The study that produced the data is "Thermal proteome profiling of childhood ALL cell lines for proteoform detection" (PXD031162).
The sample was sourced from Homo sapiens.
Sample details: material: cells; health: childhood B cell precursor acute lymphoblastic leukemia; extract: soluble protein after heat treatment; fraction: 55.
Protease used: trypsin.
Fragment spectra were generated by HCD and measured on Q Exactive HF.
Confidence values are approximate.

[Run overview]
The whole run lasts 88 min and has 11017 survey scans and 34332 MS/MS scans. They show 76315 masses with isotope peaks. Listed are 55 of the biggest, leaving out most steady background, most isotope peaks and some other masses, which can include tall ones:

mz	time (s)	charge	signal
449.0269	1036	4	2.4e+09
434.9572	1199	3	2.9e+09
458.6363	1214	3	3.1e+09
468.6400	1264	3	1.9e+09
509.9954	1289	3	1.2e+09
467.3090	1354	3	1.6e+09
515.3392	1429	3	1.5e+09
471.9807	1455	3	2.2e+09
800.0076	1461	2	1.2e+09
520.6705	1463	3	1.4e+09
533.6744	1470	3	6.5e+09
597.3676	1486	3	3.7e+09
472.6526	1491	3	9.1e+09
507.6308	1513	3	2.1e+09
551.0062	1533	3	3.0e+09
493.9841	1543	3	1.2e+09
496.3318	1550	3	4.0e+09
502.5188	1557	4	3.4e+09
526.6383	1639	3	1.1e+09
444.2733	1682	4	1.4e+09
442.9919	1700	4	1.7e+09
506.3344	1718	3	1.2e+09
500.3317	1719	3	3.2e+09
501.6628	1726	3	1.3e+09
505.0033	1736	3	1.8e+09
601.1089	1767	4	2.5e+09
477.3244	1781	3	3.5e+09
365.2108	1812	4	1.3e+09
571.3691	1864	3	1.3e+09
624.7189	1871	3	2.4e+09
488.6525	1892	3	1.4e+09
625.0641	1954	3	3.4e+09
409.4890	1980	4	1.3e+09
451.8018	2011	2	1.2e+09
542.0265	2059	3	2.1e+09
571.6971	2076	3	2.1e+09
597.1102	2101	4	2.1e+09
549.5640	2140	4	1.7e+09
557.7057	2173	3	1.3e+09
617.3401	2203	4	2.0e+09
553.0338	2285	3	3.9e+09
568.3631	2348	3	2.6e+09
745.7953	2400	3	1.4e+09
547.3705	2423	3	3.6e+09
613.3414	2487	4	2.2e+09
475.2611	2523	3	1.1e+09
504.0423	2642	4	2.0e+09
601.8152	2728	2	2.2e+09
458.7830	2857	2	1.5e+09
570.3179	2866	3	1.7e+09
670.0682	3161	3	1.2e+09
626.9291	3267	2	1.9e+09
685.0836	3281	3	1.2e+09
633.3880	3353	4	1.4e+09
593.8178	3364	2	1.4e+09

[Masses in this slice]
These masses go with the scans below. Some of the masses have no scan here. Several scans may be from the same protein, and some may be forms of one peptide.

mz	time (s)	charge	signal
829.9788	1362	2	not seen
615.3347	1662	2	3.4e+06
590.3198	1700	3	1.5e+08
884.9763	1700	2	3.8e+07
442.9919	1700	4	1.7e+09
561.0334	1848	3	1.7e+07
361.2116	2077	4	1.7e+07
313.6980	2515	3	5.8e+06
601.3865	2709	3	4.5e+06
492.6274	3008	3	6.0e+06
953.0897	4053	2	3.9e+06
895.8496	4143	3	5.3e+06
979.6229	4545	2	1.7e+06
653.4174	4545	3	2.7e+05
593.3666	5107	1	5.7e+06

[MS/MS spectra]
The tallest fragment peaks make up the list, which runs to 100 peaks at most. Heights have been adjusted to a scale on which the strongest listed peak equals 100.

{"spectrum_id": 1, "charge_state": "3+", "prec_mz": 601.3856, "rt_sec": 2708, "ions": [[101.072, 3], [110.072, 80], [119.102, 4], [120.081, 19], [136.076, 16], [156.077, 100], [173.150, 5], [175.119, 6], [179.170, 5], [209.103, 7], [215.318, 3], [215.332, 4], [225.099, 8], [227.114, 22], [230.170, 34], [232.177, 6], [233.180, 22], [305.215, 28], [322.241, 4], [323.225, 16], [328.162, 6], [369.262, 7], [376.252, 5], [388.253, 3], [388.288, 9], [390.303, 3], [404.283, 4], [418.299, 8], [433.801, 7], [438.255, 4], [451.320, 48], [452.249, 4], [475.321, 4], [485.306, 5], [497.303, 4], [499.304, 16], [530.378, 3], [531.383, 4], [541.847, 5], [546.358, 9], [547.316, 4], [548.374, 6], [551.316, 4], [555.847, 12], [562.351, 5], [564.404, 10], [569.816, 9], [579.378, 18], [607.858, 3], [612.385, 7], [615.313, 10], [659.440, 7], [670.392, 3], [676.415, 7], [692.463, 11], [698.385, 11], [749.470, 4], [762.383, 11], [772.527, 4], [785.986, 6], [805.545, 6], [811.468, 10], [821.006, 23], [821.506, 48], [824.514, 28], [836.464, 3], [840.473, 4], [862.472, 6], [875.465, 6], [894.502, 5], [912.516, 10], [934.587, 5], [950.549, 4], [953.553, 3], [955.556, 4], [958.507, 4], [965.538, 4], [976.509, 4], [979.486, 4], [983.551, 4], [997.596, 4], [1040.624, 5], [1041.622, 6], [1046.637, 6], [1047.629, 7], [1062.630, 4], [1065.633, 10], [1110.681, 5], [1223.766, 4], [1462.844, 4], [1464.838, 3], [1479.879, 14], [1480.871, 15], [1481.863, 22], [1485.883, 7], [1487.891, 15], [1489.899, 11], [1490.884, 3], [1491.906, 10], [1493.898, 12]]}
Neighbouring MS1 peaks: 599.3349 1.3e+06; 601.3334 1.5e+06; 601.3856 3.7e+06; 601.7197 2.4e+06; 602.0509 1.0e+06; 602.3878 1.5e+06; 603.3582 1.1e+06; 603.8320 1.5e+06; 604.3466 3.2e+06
What it could be: {"(tmtpro)-K(tmtpro)MELLQK(tmtpro)": "confident, 99%"}
Source protein: Pre-mRNA-splicing factor ISY1 homolog (ISY1, Q9ULR0)
Assignments:
101.072  Imm-Q
305.215  whole tag
369.262  b1²⁺
451.320  y1
499.304  b3²⁺
555.847  b4²⁺
562.351  y2-NH3
579.378  y2
612.385  b5²⁺
676.415  b6²⁺
692.463  y3
805.545  y4
934.587  y5
997.596  b3
1047.629  y6-H2O
1065.633  y6
1110.681  b4
1223.766  b5

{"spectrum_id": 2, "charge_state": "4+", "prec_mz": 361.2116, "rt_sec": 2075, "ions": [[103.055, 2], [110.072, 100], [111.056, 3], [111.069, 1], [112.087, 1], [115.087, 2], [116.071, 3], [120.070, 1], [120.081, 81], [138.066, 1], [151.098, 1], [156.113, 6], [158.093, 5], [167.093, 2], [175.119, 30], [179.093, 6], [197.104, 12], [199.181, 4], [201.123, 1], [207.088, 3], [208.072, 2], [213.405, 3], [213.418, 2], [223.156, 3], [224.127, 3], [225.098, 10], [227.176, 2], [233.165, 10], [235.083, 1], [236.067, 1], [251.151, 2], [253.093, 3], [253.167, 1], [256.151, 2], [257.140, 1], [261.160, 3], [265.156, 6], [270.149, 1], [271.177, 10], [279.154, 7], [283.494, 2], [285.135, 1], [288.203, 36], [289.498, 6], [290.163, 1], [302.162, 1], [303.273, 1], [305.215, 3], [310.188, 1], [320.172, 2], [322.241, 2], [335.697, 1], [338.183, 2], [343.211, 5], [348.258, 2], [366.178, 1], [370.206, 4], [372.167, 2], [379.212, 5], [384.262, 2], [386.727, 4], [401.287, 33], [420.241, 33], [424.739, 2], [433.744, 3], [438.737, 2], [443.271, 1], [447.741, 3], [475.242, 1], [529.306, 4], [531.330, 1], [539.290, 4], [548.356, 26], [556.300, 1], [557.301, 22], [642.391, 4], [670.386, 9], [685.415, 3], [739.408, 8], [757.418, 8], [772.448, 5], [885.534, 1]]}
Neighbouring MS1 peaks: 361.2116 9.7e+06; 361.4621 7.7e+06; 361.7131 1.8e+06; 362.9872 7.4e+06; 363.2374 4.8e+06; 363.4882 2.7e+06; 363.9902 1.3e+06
What it could be: {"(tmtpro)-DHISHFILR": "confident, 99%"}
Source protein: DNA primase large subunit (PRIM2, P49643)
Assignments:
110.072  Imm-H
112.087  Imm-R-NH3
120.081  Imm-F
158.093  y1-NH3
175.119  y1
197.104  internal SH-CO
199.181  internal IL-CO
201.123  internal IS
207.088  internal SH-H2O
223.156  internal HI-CO
225.098  internal SH
227.176  internal IL
233.165  internal FI-CO
251.151  internal HI
257.140  internal HF-CO
261.160  internal FI
270.149  b2-H2O²⁺
271.177  y2-NH3
279.154  b2²⁺
285.135  internal HF
288.203  y2
305.215  whole tag
320.172  internal HIS-H2O
335.697  b3²⁺
338.183  internal HIS
343.211  y5²⁺
370.206  b4-H2O²⁺
372.167  internal SHF
379.212  b4²⁺
384.262  y3-NH3
386.727  y6²⁺
401.287  y3
420.241  b1
438.737  b5-H2O²⁺
443.271  y7²⁺
447.741  b5²⁺
475.242  internal HISH
529.306  a2
531.330  y4-NH3
539.290  b2-H2O
548.356  y4
557.301  b2
642.391  a3
670.386  b3
685.415  y5
739.408  b4-H2O
757.418  b4
772.448  y6
885.534  y7

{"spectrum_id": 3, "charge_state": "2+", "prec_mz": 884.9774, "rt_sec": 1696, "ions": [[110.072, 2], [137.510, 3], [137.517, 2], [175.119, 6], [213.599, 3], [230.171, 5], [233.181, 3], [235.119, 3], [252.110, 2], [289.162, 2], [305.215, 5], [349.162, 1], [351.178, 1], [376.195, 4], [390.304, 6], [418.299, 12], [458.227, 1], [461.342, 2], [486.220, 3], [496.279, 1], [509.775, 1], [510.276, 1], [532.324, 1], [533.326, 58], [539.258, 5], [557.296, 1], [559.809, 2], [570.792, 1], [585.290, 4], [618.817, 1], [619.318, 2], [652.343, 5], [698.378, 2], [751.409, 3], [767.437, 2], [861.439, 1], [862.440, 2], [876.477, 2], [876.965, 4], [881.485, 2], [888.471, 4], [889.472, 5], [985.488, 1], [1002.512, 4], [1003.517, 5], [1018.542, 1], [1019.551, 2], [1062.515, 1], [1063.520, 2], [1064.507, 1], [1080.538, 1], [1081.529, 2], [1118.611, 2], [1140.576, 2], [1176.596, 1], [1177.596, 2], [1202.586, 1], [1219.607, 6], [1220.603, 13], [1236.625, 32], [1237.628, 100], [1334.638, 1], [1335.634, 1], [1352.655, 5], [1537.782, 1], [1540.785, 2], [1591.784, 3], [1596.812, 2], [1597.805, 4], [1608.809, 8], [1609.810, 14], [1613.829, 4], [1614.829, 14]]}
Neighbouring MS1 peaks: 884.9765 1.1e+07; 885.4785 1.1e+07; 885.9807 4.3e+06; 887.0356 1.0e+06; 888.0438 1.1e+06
What it could be: {"(tmtpro)-LDPHNHVLYSNR": "confident, 99%"}
Source protein: Stress-induced-phosphoprotein 1 (STIP1, P31948)
Assignments:
110.072  Imm-H
175.119  y1
289.162  y2
305.215  whole tag
349.162  internal PHN
351.178  internal NHV
376.195  y3
390.304  a1
418.299  b1
486.220  internal PHNH
509.775  b6²⁺
533.326  b2
539.258  y4
585.290  internal PHNHV
618.817  y10²⁺
652.343  y5
698.378  internal PHNHVL
751.409  y6
767.437  b4
881.485  b5
888.471  y7
985.488  y8-NH3
1002.512  y8
1018.542  b6
1219.607  y10-NH3
1236.625  y10
1334.638  y11-NH3
1335.634  y11-NH3 13C

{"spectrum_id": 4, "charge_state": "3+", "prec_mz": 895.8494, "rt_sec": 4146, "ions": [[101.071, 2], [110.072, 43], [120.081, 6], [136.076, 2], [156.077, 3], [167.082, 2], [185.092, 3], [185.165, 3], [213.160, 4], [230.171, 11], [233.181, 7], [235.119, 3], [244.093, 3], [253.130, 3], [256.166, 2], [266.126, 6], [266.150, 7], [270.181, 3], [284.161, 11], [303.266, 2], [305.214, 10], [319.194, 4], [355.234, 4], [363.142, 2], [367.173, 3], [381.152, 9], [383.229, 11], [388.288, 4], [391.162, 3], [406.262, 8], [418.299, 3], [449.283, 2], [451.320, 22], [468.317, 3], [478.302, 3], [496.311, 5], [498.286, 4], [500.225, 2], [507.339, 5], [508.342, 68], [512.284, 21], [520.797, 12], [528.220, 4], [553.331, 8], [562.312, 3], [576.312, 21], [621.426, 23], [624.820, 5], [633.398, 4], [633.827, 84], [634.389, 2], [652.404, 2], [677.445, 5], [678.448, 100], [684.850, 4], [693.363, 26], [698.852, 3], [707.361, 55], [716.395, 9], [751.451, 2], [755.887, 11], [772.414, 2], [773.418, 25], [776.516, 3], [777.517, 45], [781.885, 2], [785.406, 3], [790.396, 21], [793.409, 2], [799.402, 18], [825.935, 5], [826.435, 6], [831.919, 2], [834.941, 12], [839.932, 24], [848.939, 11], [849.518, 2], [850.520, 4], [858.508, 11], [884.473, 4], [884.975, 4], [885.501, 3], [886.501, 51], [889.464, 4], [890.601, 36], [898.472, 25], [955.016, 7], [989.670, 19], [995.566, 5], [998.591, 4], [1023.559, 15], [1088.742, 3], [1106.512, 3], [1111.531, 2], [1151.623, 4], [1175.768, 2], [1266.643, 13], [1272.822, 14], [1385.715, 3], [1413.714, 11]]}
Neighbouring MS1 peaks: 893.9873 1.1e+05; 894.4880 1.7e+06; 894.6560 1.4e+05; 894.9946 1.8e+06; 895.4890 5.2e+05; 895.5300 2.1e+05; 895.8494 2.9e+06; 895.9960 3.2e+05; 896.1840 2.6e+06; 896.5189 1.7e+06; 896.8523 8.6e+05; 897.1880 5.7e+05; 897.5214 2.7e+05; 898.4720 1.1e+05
What it could be: {"(tmtpro)-TFYGLHQDFPSVVLVGLGK(tmtpro)": "confident, 99%"}
Source protein: Cytosol aminopeptidase (LAP3, P28838)
Assignments:
101.071  Imm-Q
110.072  Imm-H
120.081  Imm-F
136.076  Imm-Y
167.082  internal PS-H2O
185.092  internal PS
185.165  internal VL-CO
213.160  internal VL
244.093  internal QD
266.126  internal HQ
266.150  internal PSV-H2O
270.181  internal LVG
284.161  internal PSV
305.214  whole tag
381.152  internal HQD
383.229  internal PSVV
391.162  internal QDF
406.262  b1
451.320  y1
496.311  internal PSVVL
508.342  y2
512.284  b6²⁺
528.220  internal HQDF
553.331  b2
576.312  b7²⁺
621.426  y3
624.820  b8-H2O²⁺
633.827  b8²⁺
678.448  y4
698.852  b9-NH3²⁺
707.361  b9²⁺
716.395  b3
755.887  b10²⁺
773.418  b4
777.517  y5
790.396  b11-H2O²⁺
799.402  b11²⁺
839.932  b12-H2O²⁺
848.939  b12²⁺
858.508  a5
886.501  b5
889.464  b13-H2O²⁺
890.601  y6
898.472  b13²⁺
955.016  b14²⁺
989.670  y7
995.566  a6
1023.559  b6
1088.742  y8
1151.623  b7
1175.768  y9
1266.643  b8
1272.822  y10
1385.715  a9
1413.714  b9

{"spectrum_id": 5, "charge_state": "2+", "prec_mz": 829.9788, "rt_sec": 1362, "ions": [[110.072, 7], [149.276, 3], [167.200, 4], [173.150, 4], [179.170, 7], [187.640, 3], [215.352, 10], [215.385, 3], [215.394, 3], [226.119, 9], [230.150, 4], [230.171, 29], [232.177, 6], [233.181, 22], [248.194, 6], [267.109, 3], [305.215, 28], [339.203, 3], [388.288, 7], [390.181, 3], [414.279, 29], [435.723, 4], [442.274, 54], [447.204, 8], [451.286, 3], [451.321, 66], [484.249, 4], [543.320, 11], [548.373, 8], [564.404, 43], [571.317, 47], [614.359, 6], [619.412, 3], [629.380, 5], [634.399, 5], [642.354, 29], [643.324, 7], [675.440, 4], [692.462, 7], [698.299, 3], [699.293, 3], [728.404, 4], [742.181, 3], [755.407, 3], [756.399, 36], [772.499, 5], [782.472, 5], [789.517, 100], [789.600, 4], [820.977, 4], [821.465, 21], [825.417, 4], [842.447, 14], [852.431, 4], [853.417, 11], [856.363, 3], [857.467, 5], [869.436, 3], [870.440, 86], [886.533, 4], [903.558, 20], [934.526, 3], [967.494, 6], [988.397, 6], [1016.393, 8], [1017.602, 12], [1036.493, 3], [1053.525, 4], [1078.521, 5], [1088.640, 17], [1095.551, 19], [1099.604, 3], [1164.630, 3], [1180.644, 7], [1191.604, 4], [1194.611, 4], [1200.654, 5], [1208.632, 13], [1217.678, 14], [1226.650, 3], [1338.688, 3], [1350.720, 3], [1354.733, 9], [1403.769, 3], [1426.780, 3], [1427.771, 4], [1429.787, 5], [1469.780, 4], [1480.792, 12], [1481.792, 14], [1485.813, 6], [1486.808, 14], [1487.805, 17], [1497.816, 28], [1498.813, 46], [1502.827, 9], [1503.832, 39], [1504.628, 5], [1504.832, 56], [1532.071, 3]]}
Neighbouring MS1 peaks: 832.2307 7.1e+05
What it could be: {"(tmtpro)-HEANNPQLK(tmtpro)": "confident, 99%"}
Source protein: Stress-induced-phosphoprotein 1 (STIP1, P31948)
Assignments:
110.072  Imm-H
226.119  internal PQ
305.215  whole tag
339.203  internal PQL
414.279  a1
435.723  b5²⁺
442.274  b1
451.321  y1
484.249  b6²⁺
543.320  a2
564.404  y2
571.317  b2
614.359  a3
642.354  b3
675.440  y3-NH3
692.462  y3
728.404  a4
756.399  b4
789.517  y4
820.977  p-H2O²⁺
821.465  p-NH3²⁺
842.447  a5
852.431  b5-H2O
853.417  b5-NH3
870.440  b5
886.533  y5-NH3
903.558  y5
967.494  b6
1017.602  y6
1078.521  b7-NH3
1088.640  y7
1095.551  b7
1180.644  a8
1191.604  b8-NH3
1200.654  y8-NH3
1208.632  b8
1217.678  y8

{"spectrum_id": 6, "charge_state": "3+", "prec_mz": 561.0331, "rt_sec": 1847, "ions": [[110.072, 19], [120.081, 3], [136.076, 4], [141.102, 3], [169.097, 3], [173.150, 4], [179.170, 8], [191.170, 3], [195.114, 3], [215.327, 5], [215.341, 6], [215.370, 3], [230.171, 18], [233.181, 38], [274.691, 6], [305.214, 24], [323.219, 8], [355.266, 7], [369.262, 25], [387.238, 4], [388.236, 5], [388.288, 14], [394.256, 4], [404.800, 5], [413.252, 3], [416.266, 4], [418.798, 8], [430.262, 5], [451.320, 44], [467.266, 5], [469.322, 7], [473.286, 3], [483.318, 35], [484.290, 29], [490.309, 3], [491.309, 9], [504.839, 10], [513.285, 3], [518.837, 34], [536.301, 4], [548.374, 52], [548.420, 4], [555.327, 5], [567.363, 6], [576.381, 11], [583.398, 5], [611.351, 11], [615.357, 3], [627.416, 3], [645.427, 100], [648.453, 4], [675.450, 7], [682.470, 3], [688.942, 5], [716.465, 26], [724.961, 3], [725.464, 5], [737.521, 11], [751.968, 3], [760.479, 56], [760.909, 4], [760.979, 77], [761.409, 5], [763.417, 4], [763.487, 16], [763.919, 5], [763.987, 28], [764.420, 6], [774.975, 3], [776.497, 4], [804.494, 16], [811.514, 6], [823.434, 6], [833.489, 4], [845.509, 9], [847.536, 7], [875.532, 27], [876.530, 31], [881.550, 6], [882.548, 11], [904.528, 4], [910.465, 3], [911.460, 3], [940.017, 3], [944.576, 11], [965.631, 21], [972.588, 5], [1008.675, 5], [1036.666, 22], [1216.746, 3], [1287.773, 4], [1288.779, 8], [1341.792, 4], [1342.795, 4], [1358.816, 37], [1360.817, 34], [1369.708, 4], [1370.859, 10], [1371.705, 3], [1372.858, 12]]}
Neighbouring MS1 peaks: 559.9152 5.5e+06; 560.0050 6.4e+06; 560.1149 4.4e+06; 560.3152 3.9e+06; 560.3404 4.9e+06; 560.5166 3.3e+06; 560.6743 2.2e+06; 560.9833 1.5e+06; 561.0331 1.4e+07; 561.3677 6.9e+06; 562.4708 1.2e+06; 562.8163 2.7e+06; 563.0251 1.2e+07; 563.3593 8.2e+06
What it could be: {"(tmtpro)-K(tmtpro)VEAPPK(tmtpro)": "confident, 99%"}
Source protein: E3 SUMO-protein ligase CBX4 (CBX4, O00257)
Assignments:
274.691  y2²⁺
305.214  whole tag
323.219  y3²⁺
369.262  b1²⁺
418.798  b2²⁺
451.320  y1
483.318  b3²⁺
518.837  b4²⁺
548.374  y2
567.363  b5²⁺
627.416  y3-H2O
645.427  y3
716.465  y4
737.521  b1
845.509  y5
944.576  y6
965.631  b3
1008.675  a4
1036.666  b4

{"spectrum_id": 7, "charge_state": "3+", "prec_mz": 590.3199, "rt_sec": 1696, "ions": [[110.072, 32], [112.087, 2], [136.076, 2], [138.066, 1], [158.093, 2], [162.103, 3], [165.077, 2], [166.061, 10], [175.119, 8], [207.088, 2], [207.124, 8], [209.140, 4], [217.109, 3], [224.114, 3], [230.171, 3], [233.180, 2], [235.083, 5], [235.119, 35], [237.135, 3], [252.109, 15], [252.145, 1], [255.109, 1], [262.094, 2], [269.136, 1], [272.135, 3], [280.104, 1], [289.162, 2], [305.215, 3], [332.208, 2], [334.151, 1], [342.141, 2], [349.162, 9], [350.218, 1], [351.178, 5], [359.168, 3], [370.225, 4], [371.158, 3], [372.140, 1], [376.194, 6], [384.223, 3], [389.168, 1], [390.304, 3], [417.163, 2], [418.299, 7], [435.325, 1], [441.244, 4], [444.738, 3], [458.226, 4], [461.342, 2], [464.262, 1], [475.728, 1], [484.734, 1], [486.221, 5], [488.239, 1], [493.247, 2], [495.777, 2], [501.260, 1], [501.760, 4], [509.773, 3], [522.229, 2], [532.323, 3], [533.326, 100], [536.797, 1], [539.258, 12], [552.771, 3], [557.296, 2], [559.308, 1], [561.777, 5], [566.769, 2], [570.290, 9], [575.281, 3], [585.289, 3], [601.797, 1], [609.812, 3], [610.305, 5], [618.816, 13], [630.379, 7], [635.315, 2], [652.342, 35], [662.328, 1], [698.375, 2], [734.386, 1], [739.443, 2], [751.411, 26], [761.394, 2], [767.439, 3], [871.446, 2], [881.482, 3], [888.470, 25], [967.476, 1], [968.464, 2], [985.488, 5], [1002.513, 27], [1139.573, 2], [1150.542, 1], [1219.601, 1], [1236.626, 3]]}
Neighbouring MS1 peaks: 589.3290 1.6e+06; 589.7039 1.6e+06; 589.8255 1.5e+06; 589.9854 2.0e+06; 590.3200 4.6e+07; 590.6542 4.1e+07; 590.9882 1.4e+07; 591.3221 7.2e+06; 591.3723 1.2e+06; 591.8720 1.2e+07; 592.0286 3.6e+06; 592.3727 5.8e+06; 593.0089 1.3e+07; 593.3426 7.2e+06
The same neutral mass as scan 3, in a different charge state and at about the same time. Recurring here: that scan's y3, y4, y5, y6, y7, y8, y10 and y10²⁺.
What it could be: {"(tmtpro)-LDPHNHVLYSNR": "confident, 99%"}
Source protein: Stress-induced-phosphoprotein 1 (STIP1, P31948)
Assignments:
110.072  Imm-H
112.087  Imm-R-NH3
136.076  Imm-Y
158.093  y1-NH3
175.119  y1
207.124  internal PH-CO
209.140  internal HV-CO
224.114  internal HN-CO
235.119  internal PH
237.135  internal HV
252.109  internal HN
272.135  y2-NH3
289.162  y2
305.215  whole tag
349.162  internal PHN
350.218  internal HVL
351.178  internal NHV
359.168  y3-NH3
376.194  y3
384.223  b4²⁺
389.168  internal HNH
390.304  a1
418.299  b1
441.244  b5²⁺
444.738  y7²⁺
464.262  internal NHVL
486.221  internal PHNH
488.239  internal HNHV
493.247  y8-NH3²⁺
501.260  b6-NH3²⁺
501.760  y8²⁺
509.773  b6²⁺
522.229  y4-NH3
533.326  b2
539.258  y4
559.308  b7²⁺
561.777  y9-NH3²⁺
570.290  y9²⁺
585.289  internal PHNHV
609.812  y10-H2O²⁺
610.305  y10-NH3²⁺
618.816  y10²⁺
630.379  b3
635.315  y5-NH3
652.342  y5
698.375  internal PHNHVL
734.386  y6-NH3
739.443  a4
751.411  y6
767.439  b4
871.446  y7-NH3
881.482  b5
888.470  y7
985.488  y8-NH3
1002.513  y8
1139.573  y9
1219.601  y10-NH3
1236.626  y10

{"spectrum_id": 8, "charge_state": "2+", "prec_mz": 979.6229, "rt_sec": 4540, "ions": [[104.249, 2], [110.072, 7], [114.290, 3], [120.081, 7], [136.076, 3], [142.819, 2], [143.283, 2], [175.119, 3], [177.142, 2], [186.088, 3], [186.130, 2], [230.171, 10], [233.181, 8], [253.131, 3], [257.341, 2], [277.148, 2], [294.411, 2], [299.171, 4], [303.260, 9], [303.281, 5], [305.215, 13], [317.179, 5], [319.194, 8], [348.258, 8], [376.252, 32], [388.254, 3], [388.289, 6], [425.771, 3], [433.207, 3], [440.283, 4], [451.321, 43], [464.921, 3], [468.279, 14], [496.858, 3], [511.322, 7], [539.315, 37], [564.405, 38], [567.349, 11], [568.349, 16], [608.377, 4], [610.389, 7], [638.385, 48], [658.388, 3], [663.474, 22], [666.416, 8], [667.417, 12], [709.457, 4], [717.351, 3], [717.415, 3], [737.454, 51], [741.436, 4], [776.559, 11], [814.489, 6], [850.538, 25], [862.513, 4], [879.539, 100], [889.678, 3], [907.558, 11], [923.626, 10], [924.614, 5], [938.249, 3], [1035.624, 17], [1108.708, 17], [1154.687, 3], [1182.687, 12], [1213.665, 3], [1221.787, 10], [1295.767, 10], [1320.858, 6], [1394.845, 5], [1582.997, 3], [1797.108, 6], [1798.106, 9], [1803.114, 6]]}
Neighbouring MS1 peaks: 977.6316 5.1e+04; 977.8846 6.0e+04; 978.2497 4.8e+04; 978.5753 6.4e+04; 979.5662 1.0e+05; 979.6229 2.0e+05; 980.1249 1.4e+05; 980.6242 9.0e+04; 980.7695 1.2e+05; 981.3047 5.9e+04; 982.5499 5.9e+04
What it could be: {"(tmtpro)-AYVVLGQFLVLK(tmtpro)": "confident, 99%"}
Source protein: Barrier-to-autointegration factor (BANF1, O75531)
Assignments:
120.081  Imm-F
136.076  Imm-Y
186.088  internal GQ
299.171  internal LGQ
305.215  whole tag
348.258  a1
376.252  b1
451.321  y1
511.322  a2
539.315  b2
564.405  y2
610.389  a3
638.385  b3
663.474  y3
709.457  a4
737.454  b4
776.559  y4
850.538  b5
907.558  b6
923.626  y5
1035.624  b7
1108.708  y7
1154.687  a8
1182.687  b8
1221.787  y8
1295.767  b9
1320.858  y9
1394.845  b10
1582.997  y11

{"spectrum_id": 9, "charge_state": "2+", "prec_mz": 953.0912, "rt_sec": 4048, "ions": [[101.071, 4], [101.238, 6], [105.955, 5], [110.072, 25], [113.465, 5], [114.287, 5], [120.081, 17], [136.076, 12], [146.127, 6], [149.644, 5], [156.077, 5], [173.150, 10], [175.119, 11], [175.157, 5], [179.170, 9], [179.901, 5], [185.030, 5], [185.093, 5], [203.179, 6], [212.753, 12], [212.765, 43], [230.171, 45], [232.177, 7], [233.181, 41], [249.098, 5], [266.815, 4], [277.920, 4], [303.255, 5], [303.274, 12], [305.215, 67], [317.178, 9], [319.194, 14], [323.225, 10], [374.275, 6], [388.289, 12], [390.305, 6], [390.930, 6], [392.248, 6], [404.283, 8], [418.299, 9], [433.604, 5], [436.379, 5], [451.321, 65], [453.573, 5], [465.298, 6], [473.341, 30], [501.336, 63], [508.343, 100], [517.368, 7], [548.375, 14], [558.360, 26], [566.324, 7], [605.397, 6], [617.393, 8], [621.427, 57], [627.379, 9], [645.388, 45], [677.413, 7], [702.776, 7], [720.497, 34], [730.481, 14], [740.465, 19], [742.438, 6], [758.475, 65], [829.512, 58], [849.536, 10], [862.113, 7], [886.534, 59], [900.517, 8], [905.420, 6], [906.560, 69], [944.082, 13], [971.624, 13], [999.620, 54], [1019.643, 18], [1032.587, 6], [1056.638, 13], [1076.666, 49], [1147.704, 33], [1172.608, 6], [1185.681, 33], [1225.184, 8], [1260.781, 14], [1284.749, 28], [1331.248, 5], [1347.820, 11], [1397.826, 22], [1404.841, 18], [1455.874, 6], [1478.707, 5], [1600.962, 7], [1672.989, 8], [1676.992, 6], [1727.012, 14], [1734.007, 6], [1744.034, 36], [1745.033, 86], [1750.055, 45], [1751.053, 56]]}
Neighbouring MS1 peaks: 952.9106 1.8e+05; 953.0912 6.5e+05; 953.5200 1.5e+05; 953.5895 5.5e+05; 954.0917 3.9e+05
What it could be: {"(tmtpro)-PVGSLAGIGEVLGK(tmtpro)": "confident, 99%"}
Source protein: Barrier-to-autointegration factor (BANF1, O75531)
Assignments:
305.215  whole tag
374.275  a1
451.321  y1
473.341  a2
501.336  b2
508.343  y2
558.360  b3
617.393  a4
621.427  y3
627.379  b4-H2O
645.388  b4
720.497  y4
730.481  a5
740.465  b5-H2O
758.475  b5
829.512  b6
849.536  y5
886.534  b7
906.560  y6
944.082  p-H2O²⁺
971.624  a8
999.620  b8
1019.643  y7
1056.638  b9
1076.666  y8
1147.704  y9
1185.681  b10
1260.781  y10
1284.749  b11
1347.820  y11
1397.826  b12
1404.841  y12

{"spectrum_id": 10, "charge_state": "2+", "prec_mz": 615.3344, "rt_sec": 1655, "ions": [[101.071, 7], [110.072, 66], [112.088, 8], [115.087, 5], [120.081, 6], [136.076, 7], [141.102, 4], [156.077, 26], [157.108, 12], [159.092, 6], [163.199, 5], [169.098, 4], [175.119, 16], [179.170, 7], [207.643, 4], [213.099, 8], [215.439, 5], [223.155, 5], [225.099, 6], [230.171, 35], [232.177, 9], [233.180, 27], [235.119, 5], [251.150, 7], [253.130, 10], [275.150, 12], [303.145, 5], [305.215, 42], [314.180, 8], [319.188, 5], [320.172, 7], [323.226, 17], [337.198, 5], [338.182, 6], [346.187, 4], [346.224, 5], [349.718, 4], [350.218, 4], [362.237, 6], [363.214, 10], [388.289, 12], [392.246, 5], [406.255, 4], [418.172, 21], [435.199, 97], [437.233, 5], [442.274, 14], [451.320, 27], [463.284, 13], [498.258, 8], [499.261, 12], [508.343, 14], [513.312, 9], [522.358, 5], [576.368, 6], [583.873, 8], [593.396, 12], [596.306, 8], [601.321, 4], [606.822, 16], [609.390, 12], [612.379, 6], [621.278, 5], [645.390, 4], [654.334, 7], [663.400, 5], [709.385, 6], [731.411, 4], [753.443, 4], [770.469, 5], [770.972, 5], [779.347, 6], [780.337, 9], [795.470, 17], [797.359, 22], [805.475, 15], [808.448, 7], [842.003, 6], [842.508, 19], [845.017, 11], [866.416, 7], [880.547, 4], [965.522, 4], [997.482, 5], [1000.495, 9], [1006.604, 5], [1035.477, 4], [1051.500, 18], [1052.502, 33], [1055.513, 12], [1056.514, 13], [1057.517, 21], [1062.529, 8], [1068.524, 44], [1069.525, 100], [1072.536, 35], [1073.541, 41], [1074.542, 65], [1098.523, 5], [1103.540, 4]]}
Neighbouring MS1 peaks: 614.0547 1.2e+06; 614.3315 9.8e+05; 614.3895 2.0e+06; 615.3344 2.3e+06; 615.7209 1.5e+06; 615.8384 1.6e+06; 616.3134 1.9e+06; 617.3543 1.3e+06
What it could be: {"RYDWTGK(tmtpro)": "confident, 99%"}
Source protein: Frataxin, mitochondrial (FXN, Q16595)
Assignments:
112.088  Imm-R-NH3
136.076  Imm-Y
159.092  Imm-W
303.145  b2-NH3
305.215  whole tag
320.172  b2
418.172  b3-NH3
435.199  b3
451.320  y1
508.343  y2
606.822  p-NH3²⁺
609.390  y3
621.278  b4
779.347  b6
795.470  y4

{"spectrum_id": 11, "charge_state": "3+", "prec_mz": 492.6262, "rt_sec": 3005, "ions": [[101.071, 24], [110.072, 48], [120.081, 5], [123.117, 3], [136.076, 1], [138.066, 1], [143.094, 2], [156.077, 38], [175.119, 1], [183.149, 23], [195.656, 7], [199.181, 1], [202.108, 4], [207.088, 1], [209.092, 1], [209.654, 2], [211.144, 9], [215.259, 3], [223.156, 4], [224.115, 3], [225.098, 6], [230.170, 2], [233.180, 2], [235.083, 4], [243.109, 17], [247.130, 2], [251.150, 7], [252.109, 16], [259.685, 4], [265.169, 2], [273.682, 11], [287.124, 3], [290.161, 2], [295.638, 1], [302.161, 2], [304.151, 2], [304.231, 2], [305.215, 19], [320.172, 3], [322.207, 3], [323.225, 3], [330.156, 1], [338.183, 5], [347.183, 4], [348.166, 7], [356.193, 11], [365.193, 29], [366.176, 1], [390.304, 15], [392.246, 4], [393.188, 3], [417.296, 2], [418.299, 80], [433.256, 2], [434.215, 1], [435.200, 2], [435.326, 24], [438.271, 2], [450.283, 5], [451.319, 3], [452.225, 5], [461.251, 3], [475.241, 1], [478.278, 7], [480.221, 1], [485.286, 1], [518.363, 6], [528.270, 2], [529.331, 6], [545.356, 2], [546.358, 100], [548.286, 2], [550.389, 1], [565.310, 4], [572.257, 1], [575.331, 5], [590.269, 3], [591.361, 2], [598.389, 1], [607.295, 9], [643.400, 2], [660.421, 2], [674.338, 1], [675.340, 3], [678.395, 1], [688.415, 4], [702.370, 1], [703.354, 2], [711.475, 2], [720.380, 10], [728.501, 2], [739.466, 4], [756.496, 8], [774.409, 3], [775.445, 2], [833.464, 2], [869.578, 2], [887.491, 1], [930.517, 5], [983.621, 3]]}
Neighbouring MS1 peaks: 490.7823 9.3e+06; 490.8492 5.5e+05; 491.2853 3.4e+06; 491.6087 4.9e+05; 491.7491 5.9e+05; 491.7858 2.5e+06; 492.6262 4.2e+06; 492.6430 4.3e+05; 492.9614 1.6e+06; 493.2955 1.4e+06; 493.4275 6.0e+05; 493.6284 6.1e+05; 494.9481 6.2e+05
What it could be: {"(tmtpro)-LQPLLNHLSH": "confident, 99%"}
Source protein: DNA primase large subunit (PRIM2, P49643)
Assignments:
101.071  Imm-Q
110.072  Imm-H
138.066  y1-H2O
156.077  y1
183.149  internal PL-CO
211.144  internal PL
223.156  internal HL-CO
224.115  internal NH-CO
225.098  y2-H2O
243.109  y2
247.130  y4²⁺
251.150  internal HL
252.109  internal NH
295.638  y5-NH3²⁺
304.151  y5²⁺
305.215  whole tag
338.183  y3-H2O
356.193  y3
365.193  internal LNH
390.304  a1
418.299  b1
438.271  internal PLLN
452.225  internal NHLS
475.241  y4-H2O
478.278  internal LLNH
518.363  a2
529.331  b2-NH3
546.358  b2
575.331  internal PLLNH
590.269  y5-NH3
607.295  y5
688.415  internal PLLNHL
702.370  y6-H2O
703.354  y6-NH3
720.380  y6
728.501  a4
739.466  b4-NH3
756.496  b4
833.464  y7
869.578  b5
930.517  y8
983.621  b6

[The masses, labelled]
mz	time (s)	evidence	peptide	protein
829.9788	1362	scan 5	(tmtpro)-HEANNPQLK(tmtpro)	STIP1
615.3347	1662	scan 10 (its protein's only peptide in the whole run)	RYDWTGK(tmtpro)	FXN (rests on one peptide)
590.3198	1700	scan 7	(tmtpro)-LDPHNHVLYSNR	STIP1
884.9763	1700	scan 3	(tmtpro)-LDPHNHVLYSNR	STIP1
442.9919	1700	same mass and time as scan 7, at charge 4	(tmtpro)-LDPHNHVLYSNR	STIP1
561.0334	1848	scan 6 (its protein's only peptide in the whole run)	(tmtpro)-K(tmtpro)VEAPPK(tmtpro)	CBX4 (rests on one peptide)
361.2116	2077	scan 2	(tmtpro)-DHISHFILR	PRIM2
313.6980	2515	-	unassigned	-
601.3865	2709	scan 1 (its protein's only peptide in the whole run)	(tmtpro)-K(tmtpro)MELLQK(tmtpro)	ISY1 (rests on one peptide)
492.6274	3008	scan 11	(tmtpro)-LQPLLNHLSH	PRIM2
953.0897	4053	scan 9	(tmtpro)-PVGSLAGIGEVLGK(tmtpro)	BANF1
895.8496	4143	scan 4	(tmtpro)-TFYGLHQDFPSVVLVGLGK(tmtpro)	LAP3
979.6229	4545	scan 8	(tmtpro)-AYVVLGQFLVLK(tmtpro)	BANF1
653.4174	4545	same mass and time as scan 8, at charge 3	(tmtpro)-AYVVLGQFLVLK(tmtpro)	BANF1
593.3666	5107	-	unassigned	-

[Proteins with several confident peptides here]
- Scans 2 and 11: 2 peptides of DNA primase large subunit (PRIM2, P49643). These scans cover residues 99-107 and 246-255 of its 509 residues.
- Scans 3, 5 and 7: 2 peptides of Stress-induced-phosphoprotein 1 (STIP1, P31948). These scans cover residues 33-44 and 101-109 of its 543 residues.
- Scans 8 and 9: 2 peptides of Barrier-to-autointegration factor (BANF1, O75531). These scans cover residues 19-32 and 42-53 of its 89 residues.